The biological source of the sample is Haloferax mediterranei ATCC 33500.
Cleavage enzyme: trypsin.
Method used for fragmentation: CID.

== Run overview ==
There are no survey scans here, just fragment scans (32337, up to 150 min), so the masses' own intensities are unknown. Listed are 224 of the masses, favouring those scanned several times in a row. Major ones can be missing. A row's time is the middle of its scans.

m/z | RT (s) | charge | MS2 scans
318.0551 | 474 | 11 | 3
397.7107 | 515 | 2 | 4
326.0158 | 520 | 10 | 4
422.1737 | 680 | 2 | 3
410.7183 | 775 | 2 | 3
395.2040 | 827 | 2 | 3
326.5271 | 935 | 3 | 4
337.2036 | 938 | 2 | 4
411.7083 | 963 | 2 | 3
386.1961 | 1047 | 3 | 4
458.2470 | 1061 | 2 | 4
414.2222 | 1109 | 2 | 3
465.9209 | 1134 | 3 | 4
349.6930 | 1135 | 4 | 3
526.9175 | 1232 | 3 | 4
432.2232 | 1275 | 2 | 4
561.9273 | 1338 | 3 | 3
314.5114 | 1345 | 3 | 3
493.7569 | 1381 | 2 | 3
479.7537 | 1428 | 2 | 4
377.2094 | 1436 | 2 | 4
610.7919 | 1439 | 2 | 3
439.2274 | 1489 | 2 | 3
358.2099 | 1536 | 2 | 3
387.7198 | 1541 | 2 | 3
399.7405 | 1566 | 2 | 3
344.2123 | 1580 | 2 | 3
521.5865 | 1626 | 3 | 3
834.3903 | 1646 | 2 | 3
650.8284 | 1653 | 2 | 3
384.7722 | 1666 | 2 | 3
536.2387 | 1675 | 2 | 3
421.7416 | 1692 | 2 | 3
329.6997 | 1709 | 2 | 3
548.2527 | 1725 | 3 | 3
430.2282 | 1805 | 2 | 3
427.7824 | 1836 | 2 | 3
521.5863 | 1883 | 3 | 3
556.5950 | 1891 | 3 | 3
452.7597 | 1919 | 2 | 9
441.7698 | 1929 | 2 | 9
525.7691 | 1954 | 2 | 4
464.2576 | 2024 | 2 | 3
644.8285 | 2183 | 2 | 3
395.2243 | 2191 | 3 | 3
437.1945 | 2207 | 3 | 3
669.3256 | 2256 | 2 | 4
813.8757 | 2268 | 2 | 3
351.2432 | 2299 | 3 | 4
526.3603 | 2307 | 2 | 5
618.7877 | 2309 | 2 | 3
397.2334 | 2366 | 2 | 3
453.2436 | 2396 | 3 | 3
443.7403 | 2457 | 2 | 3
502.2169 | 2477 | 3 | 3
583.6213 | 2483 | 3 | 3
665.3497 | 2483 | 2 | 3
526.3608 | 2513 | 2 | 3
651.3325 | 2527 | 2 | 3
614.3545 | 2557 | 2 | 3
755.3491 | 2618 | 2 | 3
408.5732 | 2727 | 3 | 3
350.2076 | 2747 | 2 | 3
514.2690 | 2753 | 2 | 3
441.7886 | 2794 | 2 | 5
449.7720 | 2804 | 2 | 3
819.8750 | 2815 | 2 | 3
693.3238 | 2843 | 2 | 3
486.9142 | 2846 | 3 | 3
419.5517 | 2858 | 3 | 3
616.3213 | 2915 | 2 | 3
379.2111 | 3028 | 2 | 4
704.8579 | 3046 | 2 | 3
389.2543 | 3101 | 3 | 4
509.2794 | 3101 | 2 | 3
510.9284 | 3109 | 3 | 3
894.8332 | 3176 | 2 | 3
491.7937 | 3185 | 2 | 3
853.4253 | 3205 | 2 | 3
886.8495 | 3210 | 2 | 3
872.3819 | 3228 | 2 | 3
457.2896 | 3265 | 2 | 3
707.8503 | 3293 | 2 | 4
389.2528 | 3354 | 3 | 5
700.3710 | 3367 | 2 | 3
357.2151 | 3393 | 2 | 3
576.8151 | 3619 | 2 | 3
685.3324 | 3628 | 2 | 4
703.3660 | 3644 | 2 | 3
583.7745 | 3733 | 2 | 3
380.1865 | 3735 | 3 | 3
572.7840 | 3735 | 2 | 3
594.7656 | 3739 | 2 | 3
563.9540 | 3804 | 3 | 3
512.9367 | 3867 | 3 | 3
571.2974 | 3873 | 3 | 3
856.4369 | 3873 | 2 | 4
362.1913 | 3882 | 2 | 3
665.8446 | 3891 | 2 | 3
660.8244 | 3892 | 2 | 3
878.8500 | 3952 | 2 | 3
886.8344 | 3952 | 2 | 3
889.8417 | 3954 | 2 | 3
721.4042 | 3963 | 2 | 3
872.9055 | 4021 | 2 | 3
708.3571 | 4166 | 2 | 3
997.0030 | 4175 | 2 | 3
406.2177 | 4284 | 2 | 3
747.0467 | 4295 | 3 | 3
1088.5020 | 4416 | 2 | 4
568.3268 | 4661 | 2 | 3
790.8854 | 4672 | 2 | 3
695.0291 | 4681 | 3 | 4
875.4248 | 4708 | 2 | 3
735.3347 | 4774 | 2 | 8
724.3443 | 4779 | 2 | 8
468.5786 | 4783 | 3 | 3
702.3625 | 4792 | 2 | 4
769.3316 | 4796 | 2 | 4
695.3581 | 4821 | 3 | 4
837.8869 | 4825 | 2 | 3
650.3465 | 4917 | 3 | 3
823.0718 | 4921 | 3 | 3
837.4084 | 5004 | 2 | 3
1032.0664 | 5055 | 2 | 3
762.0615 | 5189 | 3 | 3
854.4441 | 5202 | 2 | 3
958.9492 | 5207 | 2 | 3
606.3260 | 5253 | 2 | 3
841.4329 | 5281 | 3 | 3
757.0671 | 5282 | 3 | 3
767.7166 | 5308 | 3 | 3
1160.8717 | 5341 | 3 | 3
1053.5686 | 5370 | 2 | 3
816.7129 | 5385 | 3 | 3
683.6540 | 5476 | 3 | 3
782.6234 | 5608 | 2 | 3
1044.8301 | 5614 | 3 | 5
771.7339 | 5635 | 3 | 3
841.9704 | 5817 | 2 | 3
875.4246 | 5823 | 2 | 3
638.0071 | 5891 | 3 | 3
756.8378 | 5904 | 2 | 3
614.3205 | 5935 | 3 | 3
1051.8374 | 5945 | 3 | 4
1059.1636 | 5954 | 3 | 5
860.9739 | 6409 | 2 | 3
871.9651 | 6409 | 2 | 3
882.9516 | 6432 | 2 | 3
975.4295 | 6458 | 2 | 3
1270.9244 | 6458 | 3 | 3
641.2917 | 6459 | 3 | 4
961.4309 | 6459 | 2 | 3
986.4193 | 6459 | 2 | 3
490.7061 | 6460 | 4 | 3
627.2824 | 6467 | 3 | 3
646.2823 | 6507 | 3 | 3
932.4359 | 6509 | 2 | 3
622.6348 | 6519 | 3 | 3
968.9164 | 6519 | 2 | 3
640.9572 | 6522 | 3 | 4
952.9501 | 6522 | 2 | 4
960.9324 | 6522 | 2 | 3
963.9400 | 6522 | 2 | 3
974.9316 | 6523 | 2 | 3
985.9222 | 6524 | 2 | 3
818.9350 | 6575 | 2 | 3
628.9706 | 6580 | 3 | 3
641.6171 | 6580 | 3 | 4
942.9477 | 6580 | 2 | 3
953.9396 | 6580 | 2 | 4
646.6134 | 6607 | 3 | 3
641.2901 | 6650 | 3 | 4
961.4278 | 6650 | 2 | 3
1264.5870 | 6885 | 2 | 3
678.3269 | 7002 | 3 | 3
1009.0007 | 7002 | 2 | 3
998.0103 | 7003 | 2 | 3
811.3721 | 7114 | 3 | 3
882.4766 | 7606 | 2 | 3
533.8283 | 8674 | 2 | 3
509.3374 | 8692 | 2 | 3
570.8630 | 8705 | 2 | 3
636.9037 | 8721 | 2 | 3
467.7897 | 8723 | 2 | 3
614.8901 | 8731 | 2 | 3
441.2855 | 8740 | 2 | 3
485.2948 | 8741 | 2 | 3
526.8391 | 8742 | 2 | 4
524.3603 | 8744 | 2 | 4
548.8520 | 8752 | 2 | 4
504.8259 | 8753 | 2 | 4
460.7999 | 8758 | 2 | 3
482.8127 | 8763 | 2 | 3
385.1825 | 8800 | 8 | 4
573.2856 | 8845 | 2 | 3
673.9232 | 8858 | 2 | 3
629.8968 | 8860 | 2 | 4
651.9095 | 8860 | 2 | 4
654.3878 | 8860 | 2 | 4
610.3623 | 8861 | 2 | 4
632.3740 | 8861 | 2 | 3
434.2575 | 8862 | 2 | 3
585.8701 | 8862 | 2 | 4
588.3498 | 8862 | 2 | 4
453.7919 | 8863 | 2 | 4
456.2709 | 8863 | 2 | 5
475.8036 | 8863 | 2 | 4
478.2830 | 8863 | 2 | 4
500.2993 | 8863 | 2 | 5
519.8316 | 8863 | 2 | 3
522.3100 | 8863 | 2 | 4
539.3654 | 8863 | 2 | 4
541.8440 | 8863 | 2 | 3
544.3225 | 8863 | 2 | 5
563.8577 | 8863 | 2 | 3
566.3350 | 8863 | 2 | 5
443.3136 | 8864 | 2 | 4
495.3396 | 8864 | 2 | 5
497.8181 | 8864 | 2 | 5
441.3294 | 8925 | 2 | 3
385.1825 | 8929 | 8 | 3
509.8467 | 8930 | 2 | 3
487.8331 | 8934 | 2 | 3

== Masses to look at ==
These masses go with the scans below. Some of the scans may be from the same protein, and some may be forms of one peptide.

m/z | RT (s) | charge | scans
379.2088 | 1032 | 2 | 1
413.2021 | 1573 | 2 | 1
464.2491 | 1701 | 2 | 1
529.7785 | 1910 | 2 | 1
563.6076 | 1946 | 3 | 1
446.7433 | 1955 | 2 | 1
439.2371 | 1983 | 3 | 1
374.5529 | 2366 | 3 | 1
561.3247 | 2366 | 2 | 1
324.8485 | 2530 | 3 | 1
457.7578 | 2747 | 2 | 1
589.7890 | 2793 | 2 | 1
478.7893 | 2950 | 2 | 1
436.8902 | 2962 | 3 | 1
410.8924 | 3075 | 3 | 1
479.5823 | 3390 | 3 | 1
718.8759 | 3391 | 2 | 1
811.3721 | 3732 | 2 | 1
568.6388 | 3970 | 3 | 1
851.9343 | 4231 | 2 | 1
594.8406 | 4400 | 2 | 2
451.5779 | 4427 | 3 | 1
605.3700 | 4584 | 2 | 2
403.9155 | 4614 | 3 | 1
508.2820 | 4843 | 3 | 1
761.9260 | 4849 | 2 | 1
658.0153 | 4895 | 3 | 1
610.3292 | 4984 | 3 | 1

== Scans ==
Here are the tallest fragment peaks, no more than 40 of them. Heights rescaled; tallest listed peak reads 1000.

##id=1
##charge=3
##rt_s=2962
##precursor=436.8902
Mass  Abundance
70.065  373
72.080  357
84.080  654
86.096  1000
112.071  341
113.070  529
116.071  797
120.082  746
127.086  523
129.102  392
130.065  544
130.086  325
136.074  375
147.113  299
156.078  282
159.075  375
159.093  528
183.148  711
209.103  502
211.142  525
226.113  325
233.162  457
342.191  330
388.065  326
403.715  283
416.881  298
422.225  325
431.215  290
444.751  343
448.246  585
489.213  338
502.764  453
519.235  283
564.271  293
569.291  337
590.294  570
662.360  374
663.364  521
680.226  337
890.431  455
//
Proposed peptides:
1. ASFIGYDVTAHK	fairly confident, 90%
Fragment matches:
147.113  y1
890.431  y8
159.075  b2
129.102  y1-18
130.086  y1-17
431.215  prec-17^3+
72.080  immonium V
84.080  immonium K-17
86.096  immonium L/I
120.082  immonium F
136.074  immonium Y

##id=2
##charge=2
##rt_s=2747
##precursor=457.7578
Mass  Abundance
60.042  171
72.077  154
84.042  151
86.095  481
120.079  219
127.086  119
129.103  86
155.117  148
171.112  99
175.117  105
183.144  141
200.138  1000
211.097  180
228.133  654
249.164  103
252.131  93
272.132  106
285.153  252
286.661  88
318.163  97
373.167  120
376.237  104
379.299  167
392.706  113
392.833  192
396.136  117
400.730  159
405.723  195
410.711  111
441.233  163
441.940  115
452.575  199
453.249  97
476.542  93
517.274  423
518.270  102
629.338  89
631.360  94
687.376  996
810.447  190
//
Proposed peptides:
1. NLGINIDR	confident, 99%
Fragment matches:
175.117  y1
517.274  y4
687.376  y6
400.730  y7^2+
228.133  b2
285.153  b3
272.132  y2-18
200.138  a2
171.112  int. LG
86.095  immonium L/I

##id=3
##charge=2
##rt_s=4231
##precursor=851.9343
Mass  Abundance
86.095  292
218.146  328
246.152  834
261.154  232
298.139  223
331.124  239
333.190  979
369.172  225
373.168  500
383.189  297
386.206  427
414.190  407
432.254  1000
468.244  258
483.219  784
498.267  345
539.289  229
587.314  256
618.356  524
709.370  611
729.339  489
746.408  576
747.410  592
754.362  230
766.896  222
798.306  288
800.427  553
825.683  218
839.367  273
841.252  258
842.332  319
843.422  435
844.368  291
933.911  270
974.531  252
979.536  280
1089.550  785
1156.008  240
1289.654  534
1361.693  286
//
Proposed peptides:
1. LGDGASIDDIQSVVSAR	confident, 99%
Fragment matches:
246.152  y2
333.190  y3
432.254  y4
618.356  y6
746.408  y7
974.531  y9
1089.550  y10
1289.654  y12
709.370  y14^2+
766.896  y15^2+
729.339  b8
844.368  b9
483.219  b6-18
843.422  prec-17^2+
331.124  int. DGAS
86.095  immonium L/I

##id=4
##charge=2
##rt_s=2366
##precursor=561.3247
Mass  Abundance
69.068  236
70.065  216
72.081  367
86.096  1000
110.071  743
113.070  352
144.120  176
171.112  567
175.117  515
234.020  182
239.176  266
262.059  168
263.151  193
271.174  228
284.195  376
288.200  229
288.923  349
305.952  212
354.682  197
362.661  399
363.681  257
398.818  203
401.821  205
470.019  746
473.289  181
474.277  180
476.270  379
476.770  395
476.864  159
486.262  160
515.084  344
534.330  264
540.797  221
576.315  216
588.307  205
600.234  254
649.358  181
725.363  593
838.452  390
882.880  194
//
Proposed peptides:
1. VAILHDGQLR	confident, 99%
Fragment matches:
175.117  y1
288.200  y2
473.289  y4
588.307  y5
725.363  y6
838.452  y7
476.270  y8^2+
171.112  b2
284.195  b3
534.330  b5
649.358  b6
474.277  b9^2+
271.174  y2-17
72.081  immonium V
86.096  immonium L/I
110.071  immonium H
476.770  y8^2+ isotope

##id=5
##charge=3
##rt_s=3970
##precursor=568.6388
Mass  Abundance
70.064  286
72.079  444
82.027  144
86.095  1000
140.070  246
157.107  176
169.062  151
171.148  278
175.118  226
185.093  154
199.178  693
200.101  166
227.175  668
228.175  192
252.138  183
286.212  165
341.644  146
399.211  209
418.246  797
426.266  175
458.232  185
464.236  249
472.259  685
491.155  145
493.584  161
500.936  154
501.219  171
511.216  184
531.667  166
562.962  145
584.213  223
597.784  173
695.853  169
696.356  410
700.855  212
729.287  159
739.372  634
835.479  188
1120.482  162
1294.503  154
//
Proposed peptides:
1. LLSPVEDDPHELLAR	fairly confident, 90%
Fragment matches:
175.118  y1
835.479  y7
418.246  y7^2+
597.784  y10^2+
695.853  y12^2+
464.236  y12^3+
739.372  y13^2+
227.175  b2
157.107  y1-18
199.178  a2
286.212  a3
562.962  prec-17^3+
185.093  int. SP
70.064  immonium P
72.079  immonium V
86.095  immonium L/I

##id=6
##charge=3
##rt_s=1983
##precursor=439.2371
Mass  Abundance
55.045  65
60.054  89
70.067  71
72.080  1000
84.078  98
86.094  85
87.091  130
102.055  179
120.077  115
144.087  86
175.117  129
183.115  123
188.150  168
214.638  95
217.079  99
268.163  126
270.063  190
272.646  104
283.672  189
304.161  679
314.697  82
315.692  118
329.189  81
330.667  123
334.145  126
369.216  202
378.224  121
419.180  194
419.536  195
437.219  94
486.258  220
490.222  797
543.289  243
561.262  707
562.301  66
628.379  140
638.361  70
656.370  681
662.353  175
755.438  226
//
Proposed peptides:
1. TRVEGLVAADER	confident, 99%
Fragment matches:
175.117  y1
304.161  y2
419.180  y3
490.222  y4
561.262  y5
330.667  y6^2+
486.258  b4
543.289  b5
656.370  b6
755.438  b7
378.224  b7^2+
638.361  b6-18
369.216  b7-18^2+
628.379  a6
72.080  immonium V
86.094  immonium L/I
102.055  immonium E

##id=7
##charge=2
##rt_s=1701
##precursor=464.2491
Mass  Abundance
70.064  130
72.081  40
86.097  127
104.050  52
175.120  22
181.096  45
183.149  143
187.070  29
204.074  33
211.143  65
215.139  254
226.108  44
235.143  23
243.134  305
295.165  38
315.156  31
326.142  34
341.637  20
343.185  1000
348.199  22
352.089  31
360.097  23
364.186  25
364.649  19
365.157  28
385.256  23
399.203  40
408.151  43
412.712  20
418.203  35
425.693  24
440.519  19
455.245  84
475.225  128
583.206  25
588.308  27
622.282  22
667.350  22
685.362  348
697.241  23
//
Proposed peptides:
1. LEPLGGGER	confident, 99%
Fragment matches:
175.120  y1
418.203  y4
475.225  y5
588.308  y6
685.362  y7
343.185  y7^2+
243.134  b2
667.350  y7-18
215.139  a2
455.245  prec-18^2+
183.149  int. PL-28
187.070  int. GE
211.143  int. PL
70.064  immonium P
86.097  immonium L/I

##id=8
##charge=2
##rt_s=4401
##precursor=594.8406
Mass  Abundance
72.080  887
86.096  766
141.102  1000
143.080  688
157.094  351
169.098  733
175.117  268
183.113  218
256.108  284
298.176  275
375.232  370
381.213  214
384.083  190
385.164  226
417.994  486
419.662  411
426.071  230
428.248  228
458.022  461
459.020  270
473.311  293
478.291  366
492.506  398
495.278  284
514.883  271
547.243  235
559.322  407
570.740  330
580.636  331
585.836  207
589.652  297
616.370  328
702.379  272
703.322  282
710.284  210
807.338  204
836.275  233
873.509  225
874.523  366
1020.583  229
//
Proposed peptides:
1. APFGTVLQSIR	confident, 99%
Fragment matches:
175.117  y1
375.232  y3
616.370  y5
873.509  y8
1020.583  y9
559.322  y10^2+
169.098  b2
428.248  y8-18^2+
141.102  a2
585.836  prec-18^2+
72.080  immonium V
86.096  immonium L/I

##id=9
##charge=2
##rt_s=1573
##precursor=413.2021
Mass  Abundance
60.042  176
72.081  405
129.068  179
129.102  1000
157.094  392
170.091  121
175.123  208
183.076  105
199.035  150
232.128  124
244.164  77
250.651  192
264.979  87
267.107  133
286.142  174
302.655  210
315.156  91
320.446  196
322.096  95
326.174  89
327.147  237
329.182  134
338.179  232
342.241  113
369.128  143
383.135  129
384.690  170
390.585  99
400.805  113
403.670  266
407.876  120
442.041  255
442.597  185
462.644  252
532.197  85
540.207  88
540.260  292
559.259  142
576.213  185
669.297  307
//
Proposed peptides:
1. GVEAMYR	fairly confident, 95%
Fragment matches:
338.179  y2
540.260  y4
669.297  y5
384.690  y6^2+
157.094  b2
286.142  b3
129.102  a2
72.081  immonium V

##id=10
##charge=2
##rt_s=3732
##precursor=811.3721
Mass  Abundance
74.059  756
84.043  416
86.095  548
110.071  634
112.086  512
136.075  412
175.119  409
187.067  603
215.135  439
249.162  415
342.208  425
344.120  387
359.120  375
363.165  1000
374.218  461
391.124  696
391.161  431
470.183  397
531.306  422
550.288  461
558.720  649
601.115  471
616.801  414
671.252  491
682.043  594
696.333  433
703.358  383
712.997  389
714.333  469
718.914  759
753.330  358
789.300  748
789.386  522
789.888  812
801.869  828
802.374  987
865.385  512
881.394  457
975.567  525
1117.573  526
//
Proposed peptides: unknown

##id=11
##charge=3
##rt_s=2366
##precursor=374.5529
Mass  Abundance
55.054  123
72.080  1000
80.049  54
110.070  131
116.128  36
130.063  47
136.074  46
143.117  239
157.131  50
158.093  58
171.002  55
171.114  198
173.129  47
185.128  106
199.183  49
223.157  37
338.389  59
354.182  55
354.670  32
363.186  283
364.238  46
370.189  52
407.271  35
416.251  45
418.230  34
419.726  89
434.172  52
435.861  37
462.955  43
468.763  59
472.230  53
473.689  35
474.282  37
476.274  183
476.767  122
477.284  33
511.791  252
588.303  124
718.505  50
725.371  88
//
The same neutral mass as scan 4, in a different charge state and at about the same time. Recurring here: scan 4's b2, y5, y6 and y8^2+.
Proposed peptides:
1. VAILHDGQLR	confident, 99%
Fragment matches:
588.303  y5
725.371  y6
363.186  y6^2+
419.726  y7^2+
476.274  y8^2+
511.791  y9^2+
171.114  b2
158.093  y1-17
354.182  y6-18^2+
354.670  y6-17^2+
143.117  a2
185.128  int. AI
72.080  immonium V
110.070  immonium H

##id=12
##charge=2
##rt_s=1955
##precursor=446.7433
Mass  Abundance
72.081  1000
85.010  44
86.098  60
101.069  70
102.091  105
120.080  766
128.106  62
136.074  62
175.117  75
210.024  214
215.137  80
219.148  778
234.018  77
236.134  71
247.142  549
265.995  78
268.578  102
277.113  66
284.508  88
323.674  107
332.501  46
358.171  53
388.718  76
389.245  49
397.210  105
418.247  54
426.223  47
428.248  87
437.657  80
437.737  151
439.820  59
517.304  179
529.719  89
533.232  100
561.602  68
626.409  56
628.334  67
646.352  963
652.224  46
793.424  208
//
Proposed peptides:
1. VFEQTLR	fairly confident, 90%
Fragment matches:
175.117  y1
389.245  y3
517.304  y4
646.352  y5
323.674  y5^2+
793.424  y6
397.210  y6^2+
247.142  b2
628.334  y5-18
358.171  b3-18
219.148  a2
437.737  prec-18^2+
215.137  int. TL
277.113  int. FE
72.081  immonium V
86.098  immonium L/I
101.069  immonium Q
120.080  immonium F

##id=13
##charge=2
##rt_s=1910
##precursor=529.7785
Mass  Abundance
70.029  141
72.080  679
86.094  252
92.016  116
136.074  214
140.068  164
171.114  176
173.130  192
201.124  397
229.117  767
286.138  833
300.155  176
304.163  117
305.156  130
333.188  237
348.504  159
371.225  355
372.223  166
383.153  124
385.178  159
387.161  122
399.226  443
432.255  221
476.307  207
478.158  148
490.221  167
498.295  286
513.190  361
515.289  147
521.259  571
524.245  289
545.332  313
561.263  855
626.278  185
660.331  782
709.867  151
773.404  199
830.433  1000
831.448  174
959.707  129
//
Relative to scan 6, this peptide measures about 257.15 Da lighter. The peaks in common include that scan's y2, y4 and y5. Moved by the same mass: scan 6's b4 to 229.117 (b2 here), b5 to 286.138 (b3 here), b6 to 399.226 (b4 here), b7 to 498.295 (b5 here).
Proposed peptides:
1. VEGLVAADER	confident, 99%
Fragment matches:
304.163  y2
490.221  y4
561.263  y5
660.331  y6
773.404  y7
830.433  y8
229.117  b2
286.138  b3
399.226  b4
498.295  b5
201.124  a2
371.225  a4
521.259  prec-17^2+
171.114  int. GL
300.155  int. EGL
72.080  immonium V
86.094  immonium L/I

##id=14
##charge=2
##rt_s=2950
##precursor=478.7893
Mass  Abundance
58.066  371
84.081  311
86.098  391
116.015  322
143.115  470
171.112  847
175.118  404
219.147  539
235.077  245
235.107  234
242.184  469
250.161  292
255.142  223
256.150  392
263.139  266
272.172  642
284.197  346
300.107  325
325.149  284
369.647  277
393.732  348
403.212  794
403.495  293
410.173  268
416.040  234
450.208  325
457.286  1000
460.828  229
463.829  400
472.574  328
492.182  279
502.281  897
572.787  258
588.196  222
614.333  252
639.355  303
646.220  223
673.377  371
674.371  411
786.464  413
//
Proposed peptides:
1. AVLK(carb)VMPR	fairly confident, 90%
Fragment matches:
175.118  y1
272.172  y2
403.212  y3
502.281  y4
673.377  y5
786.464  y6
393.732  y6^2+
171.112  b2
284.197  b3
255.142  y2-17
219.147  b4-18^2+
143.115  a2
86.098  immonium L/I

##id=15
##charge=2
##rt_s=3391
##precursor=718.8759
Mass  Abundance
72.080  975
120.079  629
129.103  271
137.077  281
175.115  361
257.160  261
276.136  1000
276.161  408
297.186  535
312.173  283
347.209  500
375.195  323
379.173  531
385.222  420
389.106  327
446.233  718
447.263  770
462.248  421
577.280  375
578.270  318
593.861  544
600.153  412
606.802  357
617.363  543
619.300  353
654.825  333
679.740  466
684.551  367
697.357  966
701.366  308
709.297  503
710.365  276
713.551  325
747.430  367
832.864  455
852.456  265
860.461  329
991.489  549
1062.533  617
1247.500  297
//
Proposed peptides:
1. AGFVAMNEGLK(carb)TR	fairly confident, 90%
Fragment matches:
175.115  y1
276.161  y2
447.263  y3
617.363  y5
860.461  y7
991.489  y8
1062.533  y9
654.825  y11^2+
276.136  b3
375.195  b4
446.233  b5
577.280  b6
347.209  a4
710.365  prec-17^2+
72.080  immonium V
120.079  immonium F

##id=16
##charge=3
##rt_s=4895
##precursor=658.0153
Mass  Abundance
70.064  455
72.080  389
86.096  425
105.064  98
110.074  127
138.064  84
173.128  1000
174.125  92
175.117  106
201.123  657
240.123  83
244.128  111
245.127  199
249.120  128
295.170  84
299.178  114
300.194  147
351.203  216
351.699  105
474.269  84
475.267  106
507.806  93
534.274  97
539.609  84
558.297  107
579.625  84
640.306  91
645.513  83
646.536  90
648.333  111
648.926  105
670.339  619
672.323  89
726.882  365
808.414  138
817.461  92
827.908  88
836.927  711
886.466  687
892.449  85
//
Proposed peptides:
1. SIVGYLPEHAGFPASLTGR	fairly confident, 90%
Fragment matches:
175.117  y1
351.203  y7^2+
670.339  y13^2+
726.882  y14^2+
808.414  y15^2+
836.927  y16^2+
886.466  y17^2+
201.123  b2
300.194  b3
534.274  b10^2+
827.908  y16-18^2+
173.128  a2
245.127  int. FP
70.064  immonium P
72.080  immonium V
86.096  immonium L/I
110.074  immonium H

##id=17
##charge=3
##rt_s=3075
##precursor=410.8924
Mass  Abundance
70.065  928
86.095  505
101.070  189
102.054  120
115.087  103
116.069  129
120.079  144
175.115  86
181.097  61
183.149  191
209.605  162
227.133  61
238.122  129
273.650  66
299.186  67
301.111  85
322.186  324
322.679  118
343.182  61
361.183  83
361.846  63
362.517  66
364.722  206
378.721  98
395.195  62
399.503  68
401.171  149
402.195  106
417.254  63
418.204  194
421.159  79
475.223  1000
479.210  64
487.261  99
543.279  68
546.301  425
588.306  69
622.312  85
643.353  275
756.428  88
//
Against scan 7, this peptide measures about 303.17 Da heavier. The peaks in common include that scan's y1, y4, y5, y6 and y7^2+. Shifted by that mass: scan 7's b2 to 546.301 (b4 here).
Proposed peptides:
1. FRLEPLGGGER	confident, 99%
Fragment matches:
175.115  y1
361.183  y3
181.097  y3^2+
418.204  y4
209.605  y4^2+
475.223  y5
588.306  y6
343.182  y7^2+
417.254  b3
546.301  b4
273.650  b4^2+
643.353  b5
322.186  b5^2+
756.428  b6
378.721  b6^2+
401.171  y4-17
301.111  int. GGGE
70.065  immonium P
86.095  immonium L/I
102.054  immonium E
120.079  immonium F

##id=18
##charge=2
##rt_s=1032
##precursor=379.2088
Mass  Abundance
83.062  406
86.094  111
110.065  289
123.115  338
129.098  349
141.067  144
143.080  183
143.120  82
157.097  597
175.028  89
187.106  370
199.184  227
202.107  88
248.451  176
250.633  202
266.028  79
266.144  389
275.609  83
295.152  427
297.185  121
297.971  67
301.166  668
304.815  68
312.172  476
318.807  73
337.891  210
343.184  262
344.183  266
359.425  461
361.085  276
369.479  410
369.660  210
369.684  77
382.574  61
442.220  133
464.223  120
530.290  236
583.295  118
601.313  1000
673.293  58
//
Proposed peptides:
1. GVAAFHR	fairly confident, 95%
Fragment matches:
312.172  y2
530.290  y4
601.313  y5
301.166  y5^2+
157.097  b2
583.295  b6
295.152  y2-17
442.220  y3-17

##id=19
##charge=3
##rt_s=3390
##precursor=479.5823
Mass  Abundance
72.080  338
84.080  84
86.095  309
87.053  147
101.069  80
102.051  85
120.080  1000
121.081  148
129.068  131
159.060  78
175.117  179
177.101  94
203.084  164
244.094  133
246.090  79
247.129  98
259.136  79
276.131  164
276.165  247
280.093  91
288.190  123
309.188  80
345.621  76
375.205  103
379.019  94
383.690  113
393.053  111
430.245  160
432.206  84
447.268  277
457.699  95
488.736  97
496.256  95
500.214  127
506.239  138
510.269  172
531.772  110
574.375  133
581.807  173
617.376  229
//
The same neutral mass as scan 15, at another charge and at about the same time. Shared peaks include that scan's b3, y1, y2, y3 and y5.
Proposed peptides:
1. AGFVAMNEGLK(carb)TR	fairly confident, 90%
Fragment matches:
175.117  y1
276.165  y2
447.268  y3
617.376  y5
309.188  y5^2+
496.256  y8^2+
531.772  y9^2+
129.068  b2
276.131  b3
375.205  b4
259.136  y2-17
430.245  y3-17
203.084  int. AM
244.094  int. NE
246.090  int. MN
72.080  immonium V
86.095  immonium L/I
120.080  immonium F

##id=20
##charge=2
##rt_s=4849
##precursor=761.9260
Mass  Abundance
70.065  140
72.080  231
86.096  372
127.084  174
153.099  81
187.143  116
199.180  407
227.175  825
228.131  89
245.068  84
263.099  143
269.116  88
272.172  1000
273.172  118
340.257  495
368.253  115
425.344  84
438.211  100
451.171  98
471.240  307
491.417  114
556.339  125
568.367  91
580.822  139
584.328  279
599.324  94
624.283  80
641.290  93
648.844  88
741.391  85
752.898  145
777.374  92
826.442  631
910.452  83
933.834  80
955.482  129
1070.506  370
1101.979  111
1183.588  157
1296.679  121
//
Proposed peptides:
1. ILLLDEPTAGLDPR	fairly confident, 90%
Fragment matches:
272.172  y2
826.442  y8
955.482  y9
1070.506  y10
1183.588  y11
1296.679  y12
648.844  y12^2+
227.175  b2
340.257  b3
568.367  b5
199.180  a2
70.065  immonium P
86.096  immonium L/I

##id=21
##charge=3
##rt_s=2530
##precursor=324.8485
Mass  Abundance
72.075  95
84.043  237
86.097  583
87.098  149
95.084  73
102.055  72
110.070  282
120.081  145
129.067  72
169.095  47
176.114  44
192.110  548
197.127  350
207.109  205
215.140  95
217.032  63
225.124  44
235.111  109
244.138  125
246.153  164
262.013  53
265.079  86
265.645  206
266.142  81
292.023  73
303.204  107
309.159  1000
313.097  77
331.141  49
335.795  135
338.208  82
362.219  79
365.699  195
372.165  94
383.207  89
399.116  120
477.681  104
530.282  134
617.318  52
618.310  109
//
Proposed peptides:
1. EILSFHAR	confident, 99%
Fragment matches:
246.153  y2
383.207  y3
192.110  y3^2+
530.282  y4
265.645  y4^2+
617.318  y5
309.159  y5^2+
365.699  y6^2+
244.138  y6^3+
225.124  b2-18
338.208  b3-18
102.055  a1
215.140  a2
372.165  int. SFH
84.043  immonium E-18
86.097  immonium L/I
110.070  immonium H
120.081  immonium F

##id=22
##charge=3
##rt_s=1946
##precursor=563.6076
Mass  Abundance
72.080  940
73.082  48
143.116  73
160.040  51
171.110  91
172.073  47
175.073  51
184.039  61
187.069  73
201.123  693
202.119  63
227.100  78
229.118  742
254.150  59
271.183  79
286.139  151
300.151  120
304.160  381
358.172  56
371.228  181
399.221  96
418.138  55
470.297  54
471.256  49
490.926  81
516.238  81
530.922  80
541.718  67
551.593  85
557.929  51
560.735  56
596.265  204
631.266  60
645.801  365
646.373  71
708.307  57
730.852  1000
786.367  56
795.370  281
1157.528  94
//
Relative to scan 13, the neutral mass is about 630.26 Da heavier. The peaks in common include that scan's b2, b3, b4 and y2.
Proposed peptides:
1. VEGLVAADERETDER	fairly confident, 90%
Fragment matches:
304.160  y2
596.265  y10^2+
645.801  y11^2+
730.852  y13^2+
795.370  y14^2+
229.118  b2
286.139  b3
399.221  b4
631.266  y5-18
786.367  y14-18^2+
201.123  a2
371.228  a4
557.929  prec-17^3+
516.238  int. ERET
72.080  immonium V
73.082  immonium V isotope

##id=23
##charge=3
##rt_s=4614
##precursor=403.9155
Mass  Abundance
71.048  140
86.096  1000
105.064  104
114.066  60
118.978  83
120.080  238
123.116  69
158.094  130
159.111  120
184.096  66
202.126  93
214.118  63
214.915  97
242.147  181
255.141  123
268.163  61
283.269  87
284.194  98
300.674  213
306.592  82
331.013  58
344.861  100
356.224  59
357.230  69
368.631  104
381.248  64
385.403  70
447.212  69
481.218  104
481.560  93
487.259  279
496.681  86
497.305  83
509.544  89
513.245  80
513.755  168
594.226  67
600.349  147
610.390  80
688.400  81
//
Proposed peptides:
1. LGLAAALLSQPR	fairly confident, 90%
Fragment matches:
487.259  y4
600.349  y5
300.674  y5^2+
284.194  b3
497.305  b6
610.390  b7
158.094  y1-17
255.141  y2-17
214.118  int. AAA
242.147  int. GLA
86.096  immonium L/I

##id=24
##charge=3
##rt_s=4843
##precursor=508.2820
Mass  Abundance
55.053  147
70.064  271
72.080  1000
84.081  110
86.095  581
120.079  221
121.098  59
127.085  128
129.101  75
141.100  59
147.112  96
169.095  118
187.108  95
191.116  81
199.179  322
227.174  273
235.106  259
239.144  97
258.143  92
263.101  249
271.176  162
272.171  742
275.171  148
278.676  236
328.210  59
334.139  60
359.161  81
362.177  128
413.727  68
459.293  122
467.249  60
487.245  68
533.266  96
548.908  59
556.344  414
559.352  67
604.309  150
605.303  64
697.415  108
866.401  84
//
Proposed peptides:
1. ILLLDEPTAGLDPR	tentative, 60%
Fragment matches:
272.171  y2
413.727  y8^2+
227.174  b2
697.415  b6
199.179  a2
70.064  immonium P
86.095  immonium L/I

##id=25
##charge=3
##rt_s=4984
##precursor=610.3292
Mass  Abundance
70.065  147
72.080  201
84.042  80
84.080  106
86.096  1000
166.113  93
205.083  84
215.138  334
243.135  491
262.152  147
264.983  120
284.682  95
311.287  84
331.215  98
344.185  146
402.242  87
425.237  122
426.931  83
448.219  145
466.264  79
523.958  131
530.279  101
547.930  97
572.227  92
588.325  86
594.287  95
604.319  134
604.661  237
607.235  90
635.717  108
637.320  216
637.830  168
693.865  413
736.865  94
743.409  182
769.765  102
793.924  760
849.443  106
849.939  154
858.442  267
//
Proposed peptides:
1. IETVLDVVGLSDAADRR	confident, 99%
Fragment matches:
331.215  y2
166.113  y2^2+
588.325  y5
530.279  y10^2+
637.320  y12^2+
693.865  y13^2+
743.409  y14^2+
793.924  y15^2+
858.442  y16^2+
243.135  b2
344.185  b3
849.443  y16-18^2+
849.939  y16-17^2+
425.237  b4-18
215.138  a2
604.319  prec-18^3+
604.661  prec-17^3+
72.080  immonium V
86.096  immonium L/I

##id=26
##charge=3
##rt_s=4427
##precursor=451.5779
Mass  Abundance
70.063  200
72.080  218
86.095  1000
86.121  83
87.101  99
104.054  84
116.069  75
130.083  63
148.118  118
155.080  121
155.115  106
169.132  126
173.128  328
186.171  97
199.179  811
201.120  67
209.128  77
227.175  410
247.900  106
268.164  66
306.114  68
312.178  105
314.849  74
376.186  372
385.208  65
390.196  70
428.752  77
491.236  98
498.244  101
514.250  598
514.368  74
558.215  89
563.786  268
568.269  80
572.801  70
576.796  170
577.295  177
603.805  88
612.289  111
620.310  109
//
Proposed peptides: not identified

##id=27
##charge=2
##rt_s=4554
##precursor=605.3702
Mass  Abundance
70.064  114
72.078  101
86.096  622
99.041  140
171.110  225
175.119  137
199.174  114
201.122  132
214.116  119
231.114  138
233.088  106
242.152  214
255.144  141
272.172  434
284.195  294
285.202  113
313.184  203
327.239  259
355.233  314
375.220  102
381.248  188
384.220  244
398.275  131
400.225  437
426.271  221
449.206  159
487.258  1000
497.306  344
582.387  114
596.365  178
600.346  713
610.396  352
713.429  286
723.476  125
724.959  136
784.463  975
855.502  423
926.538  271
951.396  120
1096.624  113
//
Same neutral mass as scan 23, at another charge. Shared peaks include that scan's b3, b6, b7, y4 and y5.
Proposed peptides:
1. LGLAAALLSQPR	confident, 99%
Fragment matches:
175.119  y1
272.172  y2
400.225  y3
487.258  y4
600.346  y5
713.429  y6
784.463  y7
855.502  y8
926.538  y9
171.110  b2
284.195  b3
355.233  b4
426.271  b5
497.306  b6
610.396  b7
723.476  b8
255.144  y2-17
384.220  y7-17^2+
327.239  a4
398.275  a5
596.365  prec-18^2+
201.122  int. LS
313.184  int. GLAA
70.064  immonium P
86.096  immonium L/I

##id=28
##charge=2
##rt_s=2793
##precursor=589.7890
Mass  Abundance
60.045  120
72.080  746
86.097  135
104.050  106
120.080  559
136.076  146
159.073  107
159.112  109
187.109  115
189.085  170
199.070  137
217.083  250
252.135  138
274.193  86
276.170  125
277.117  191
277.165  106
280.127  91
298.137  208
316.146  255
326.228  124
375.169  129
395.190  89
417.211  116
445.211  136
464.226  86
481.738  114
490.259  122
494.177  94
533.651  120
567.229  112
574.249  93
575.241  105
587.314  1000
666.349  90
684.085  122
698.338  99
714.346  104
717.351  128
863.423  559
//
Proposed peptides:
1. ESVFEPDVTR	confident, 99%
Fragment matches:
276.170  y2
490.259  y4
587.314  y5
863.423  y7
217.083  b2
316.146  b3
698.338  y6-18
199.070  b2-18
298.137  b3-18
445.211  b4-18
574.249  b5-18
189.085  a2
159.112  int. SV-28
187.109  int. SV
277.117  int. FE
60.045  immonium S
72.080  immonium V
120.080  immonium F

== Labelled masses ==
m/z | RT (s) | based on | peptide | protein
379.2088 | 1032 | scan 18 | GVAAFHR | nosF-1
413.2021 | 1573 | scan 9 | GVEAMYR | vacB
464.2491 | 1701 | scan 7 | LEPLGGGER | Cyclase/dehydrase (I3R118)
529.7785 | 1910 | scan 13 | VEGLVAADER | Cyclase/dehydrase (I3R118)
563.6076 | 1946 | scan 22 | VEGLVAADERETDER | Cyclase/dehydrase (I3R118)
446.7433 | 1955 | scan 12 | VFEQTLR | nosF-1
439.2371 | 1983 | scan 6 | TRVEGLVAADER | Cyclase/dehydrase (I3R118)
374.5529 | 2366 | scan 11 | VAILHDGQLR | nosF-1
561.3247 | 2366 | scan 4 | VAILHDGQLR | nosF-1
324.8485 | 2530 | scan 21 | EILSFHAR | nosF-1
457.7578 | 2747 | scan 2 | NLGINIDR | livH-9
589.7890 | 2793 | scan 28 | ESVFEPDVTR | Cyclase/dehydrase (I3R118)
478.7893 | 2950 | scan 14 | AVLK(carb)VMPR | vacB
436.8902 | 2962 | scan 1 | ASFIGYDVTAHK | livH-9
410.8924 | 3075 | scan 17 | FRLEPLGGGER | Cyclase/dehydrase (I3R118)
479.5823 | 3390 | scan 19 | AGFVAMNEGLK(carb)TR | Cyclase/dehydrase (I3R118)
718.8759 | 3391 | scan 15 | AGFVAMNEGLK(carb)TR | Cyclase/dehydrase (I3R118)
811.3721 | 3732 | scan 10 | unlabelled | -
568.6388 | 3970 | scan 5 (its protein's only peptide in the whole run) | LLSPVEDDPHELLAR | Uncharacterized protein (I3R5B2) (rests on one peptide)
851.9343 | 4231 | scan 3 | LGDGASIDDIQSVVSAR | nosF-1
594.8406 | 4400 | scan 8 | APFGTVLQSIR | livH-9
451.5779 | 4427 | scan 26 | unlabelled | -
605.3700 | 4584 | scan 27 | LGLAAALLSQPR | nosF-1
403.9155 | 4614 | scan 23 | LGLAAALLSQPR | nosF-1
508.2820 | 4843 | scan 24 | ILLLDEPTAGLDPR (uncertain) | nosF-1, if the peptide is right
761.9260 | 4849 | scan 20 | ILLLDEPTAGLDPR | nosF-1
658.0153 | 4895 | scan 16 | SIVGYLPEHAGFPASLTGR | nosF-1
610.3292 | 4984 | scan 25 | IETVLDVVGLSDAADRR | nosF-1

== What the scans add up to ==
- Scans 1, 2 and 8: 3 peptides of Branched-chain amino acid ABC transporter permease (livH-9, I3RB77). These scans cover residues 185-192, 506-516 and 522-533 of its 662 residues.
- Scans 3, 4, 11, 12, 16, 18, 20, 21, 23, 25 and 27: 9 peptides of ABC transporter ATP-binding protein (nosF-1, I3R9L3). These scans cover residues 76-102, 113-129, 141-173, 203-212, 234-250 and 299-305 of its 331 residues. Scan 24 may belong here too.
- Scans 6, 7, 13, 15, 17, 19, 22 and 28: 7 peptides of Cyclase/dehydrase (HFX_0187, I3R118). These scans cover residues 58-67, 92-102 and 129-156 of its 177 residues.
- Scans 9 and 14: 2 peptides of RNB domain-containing ribonuclease (vacB, I3R1H9). These scans cover residues 265-271 and 326-333 of its 439 residues.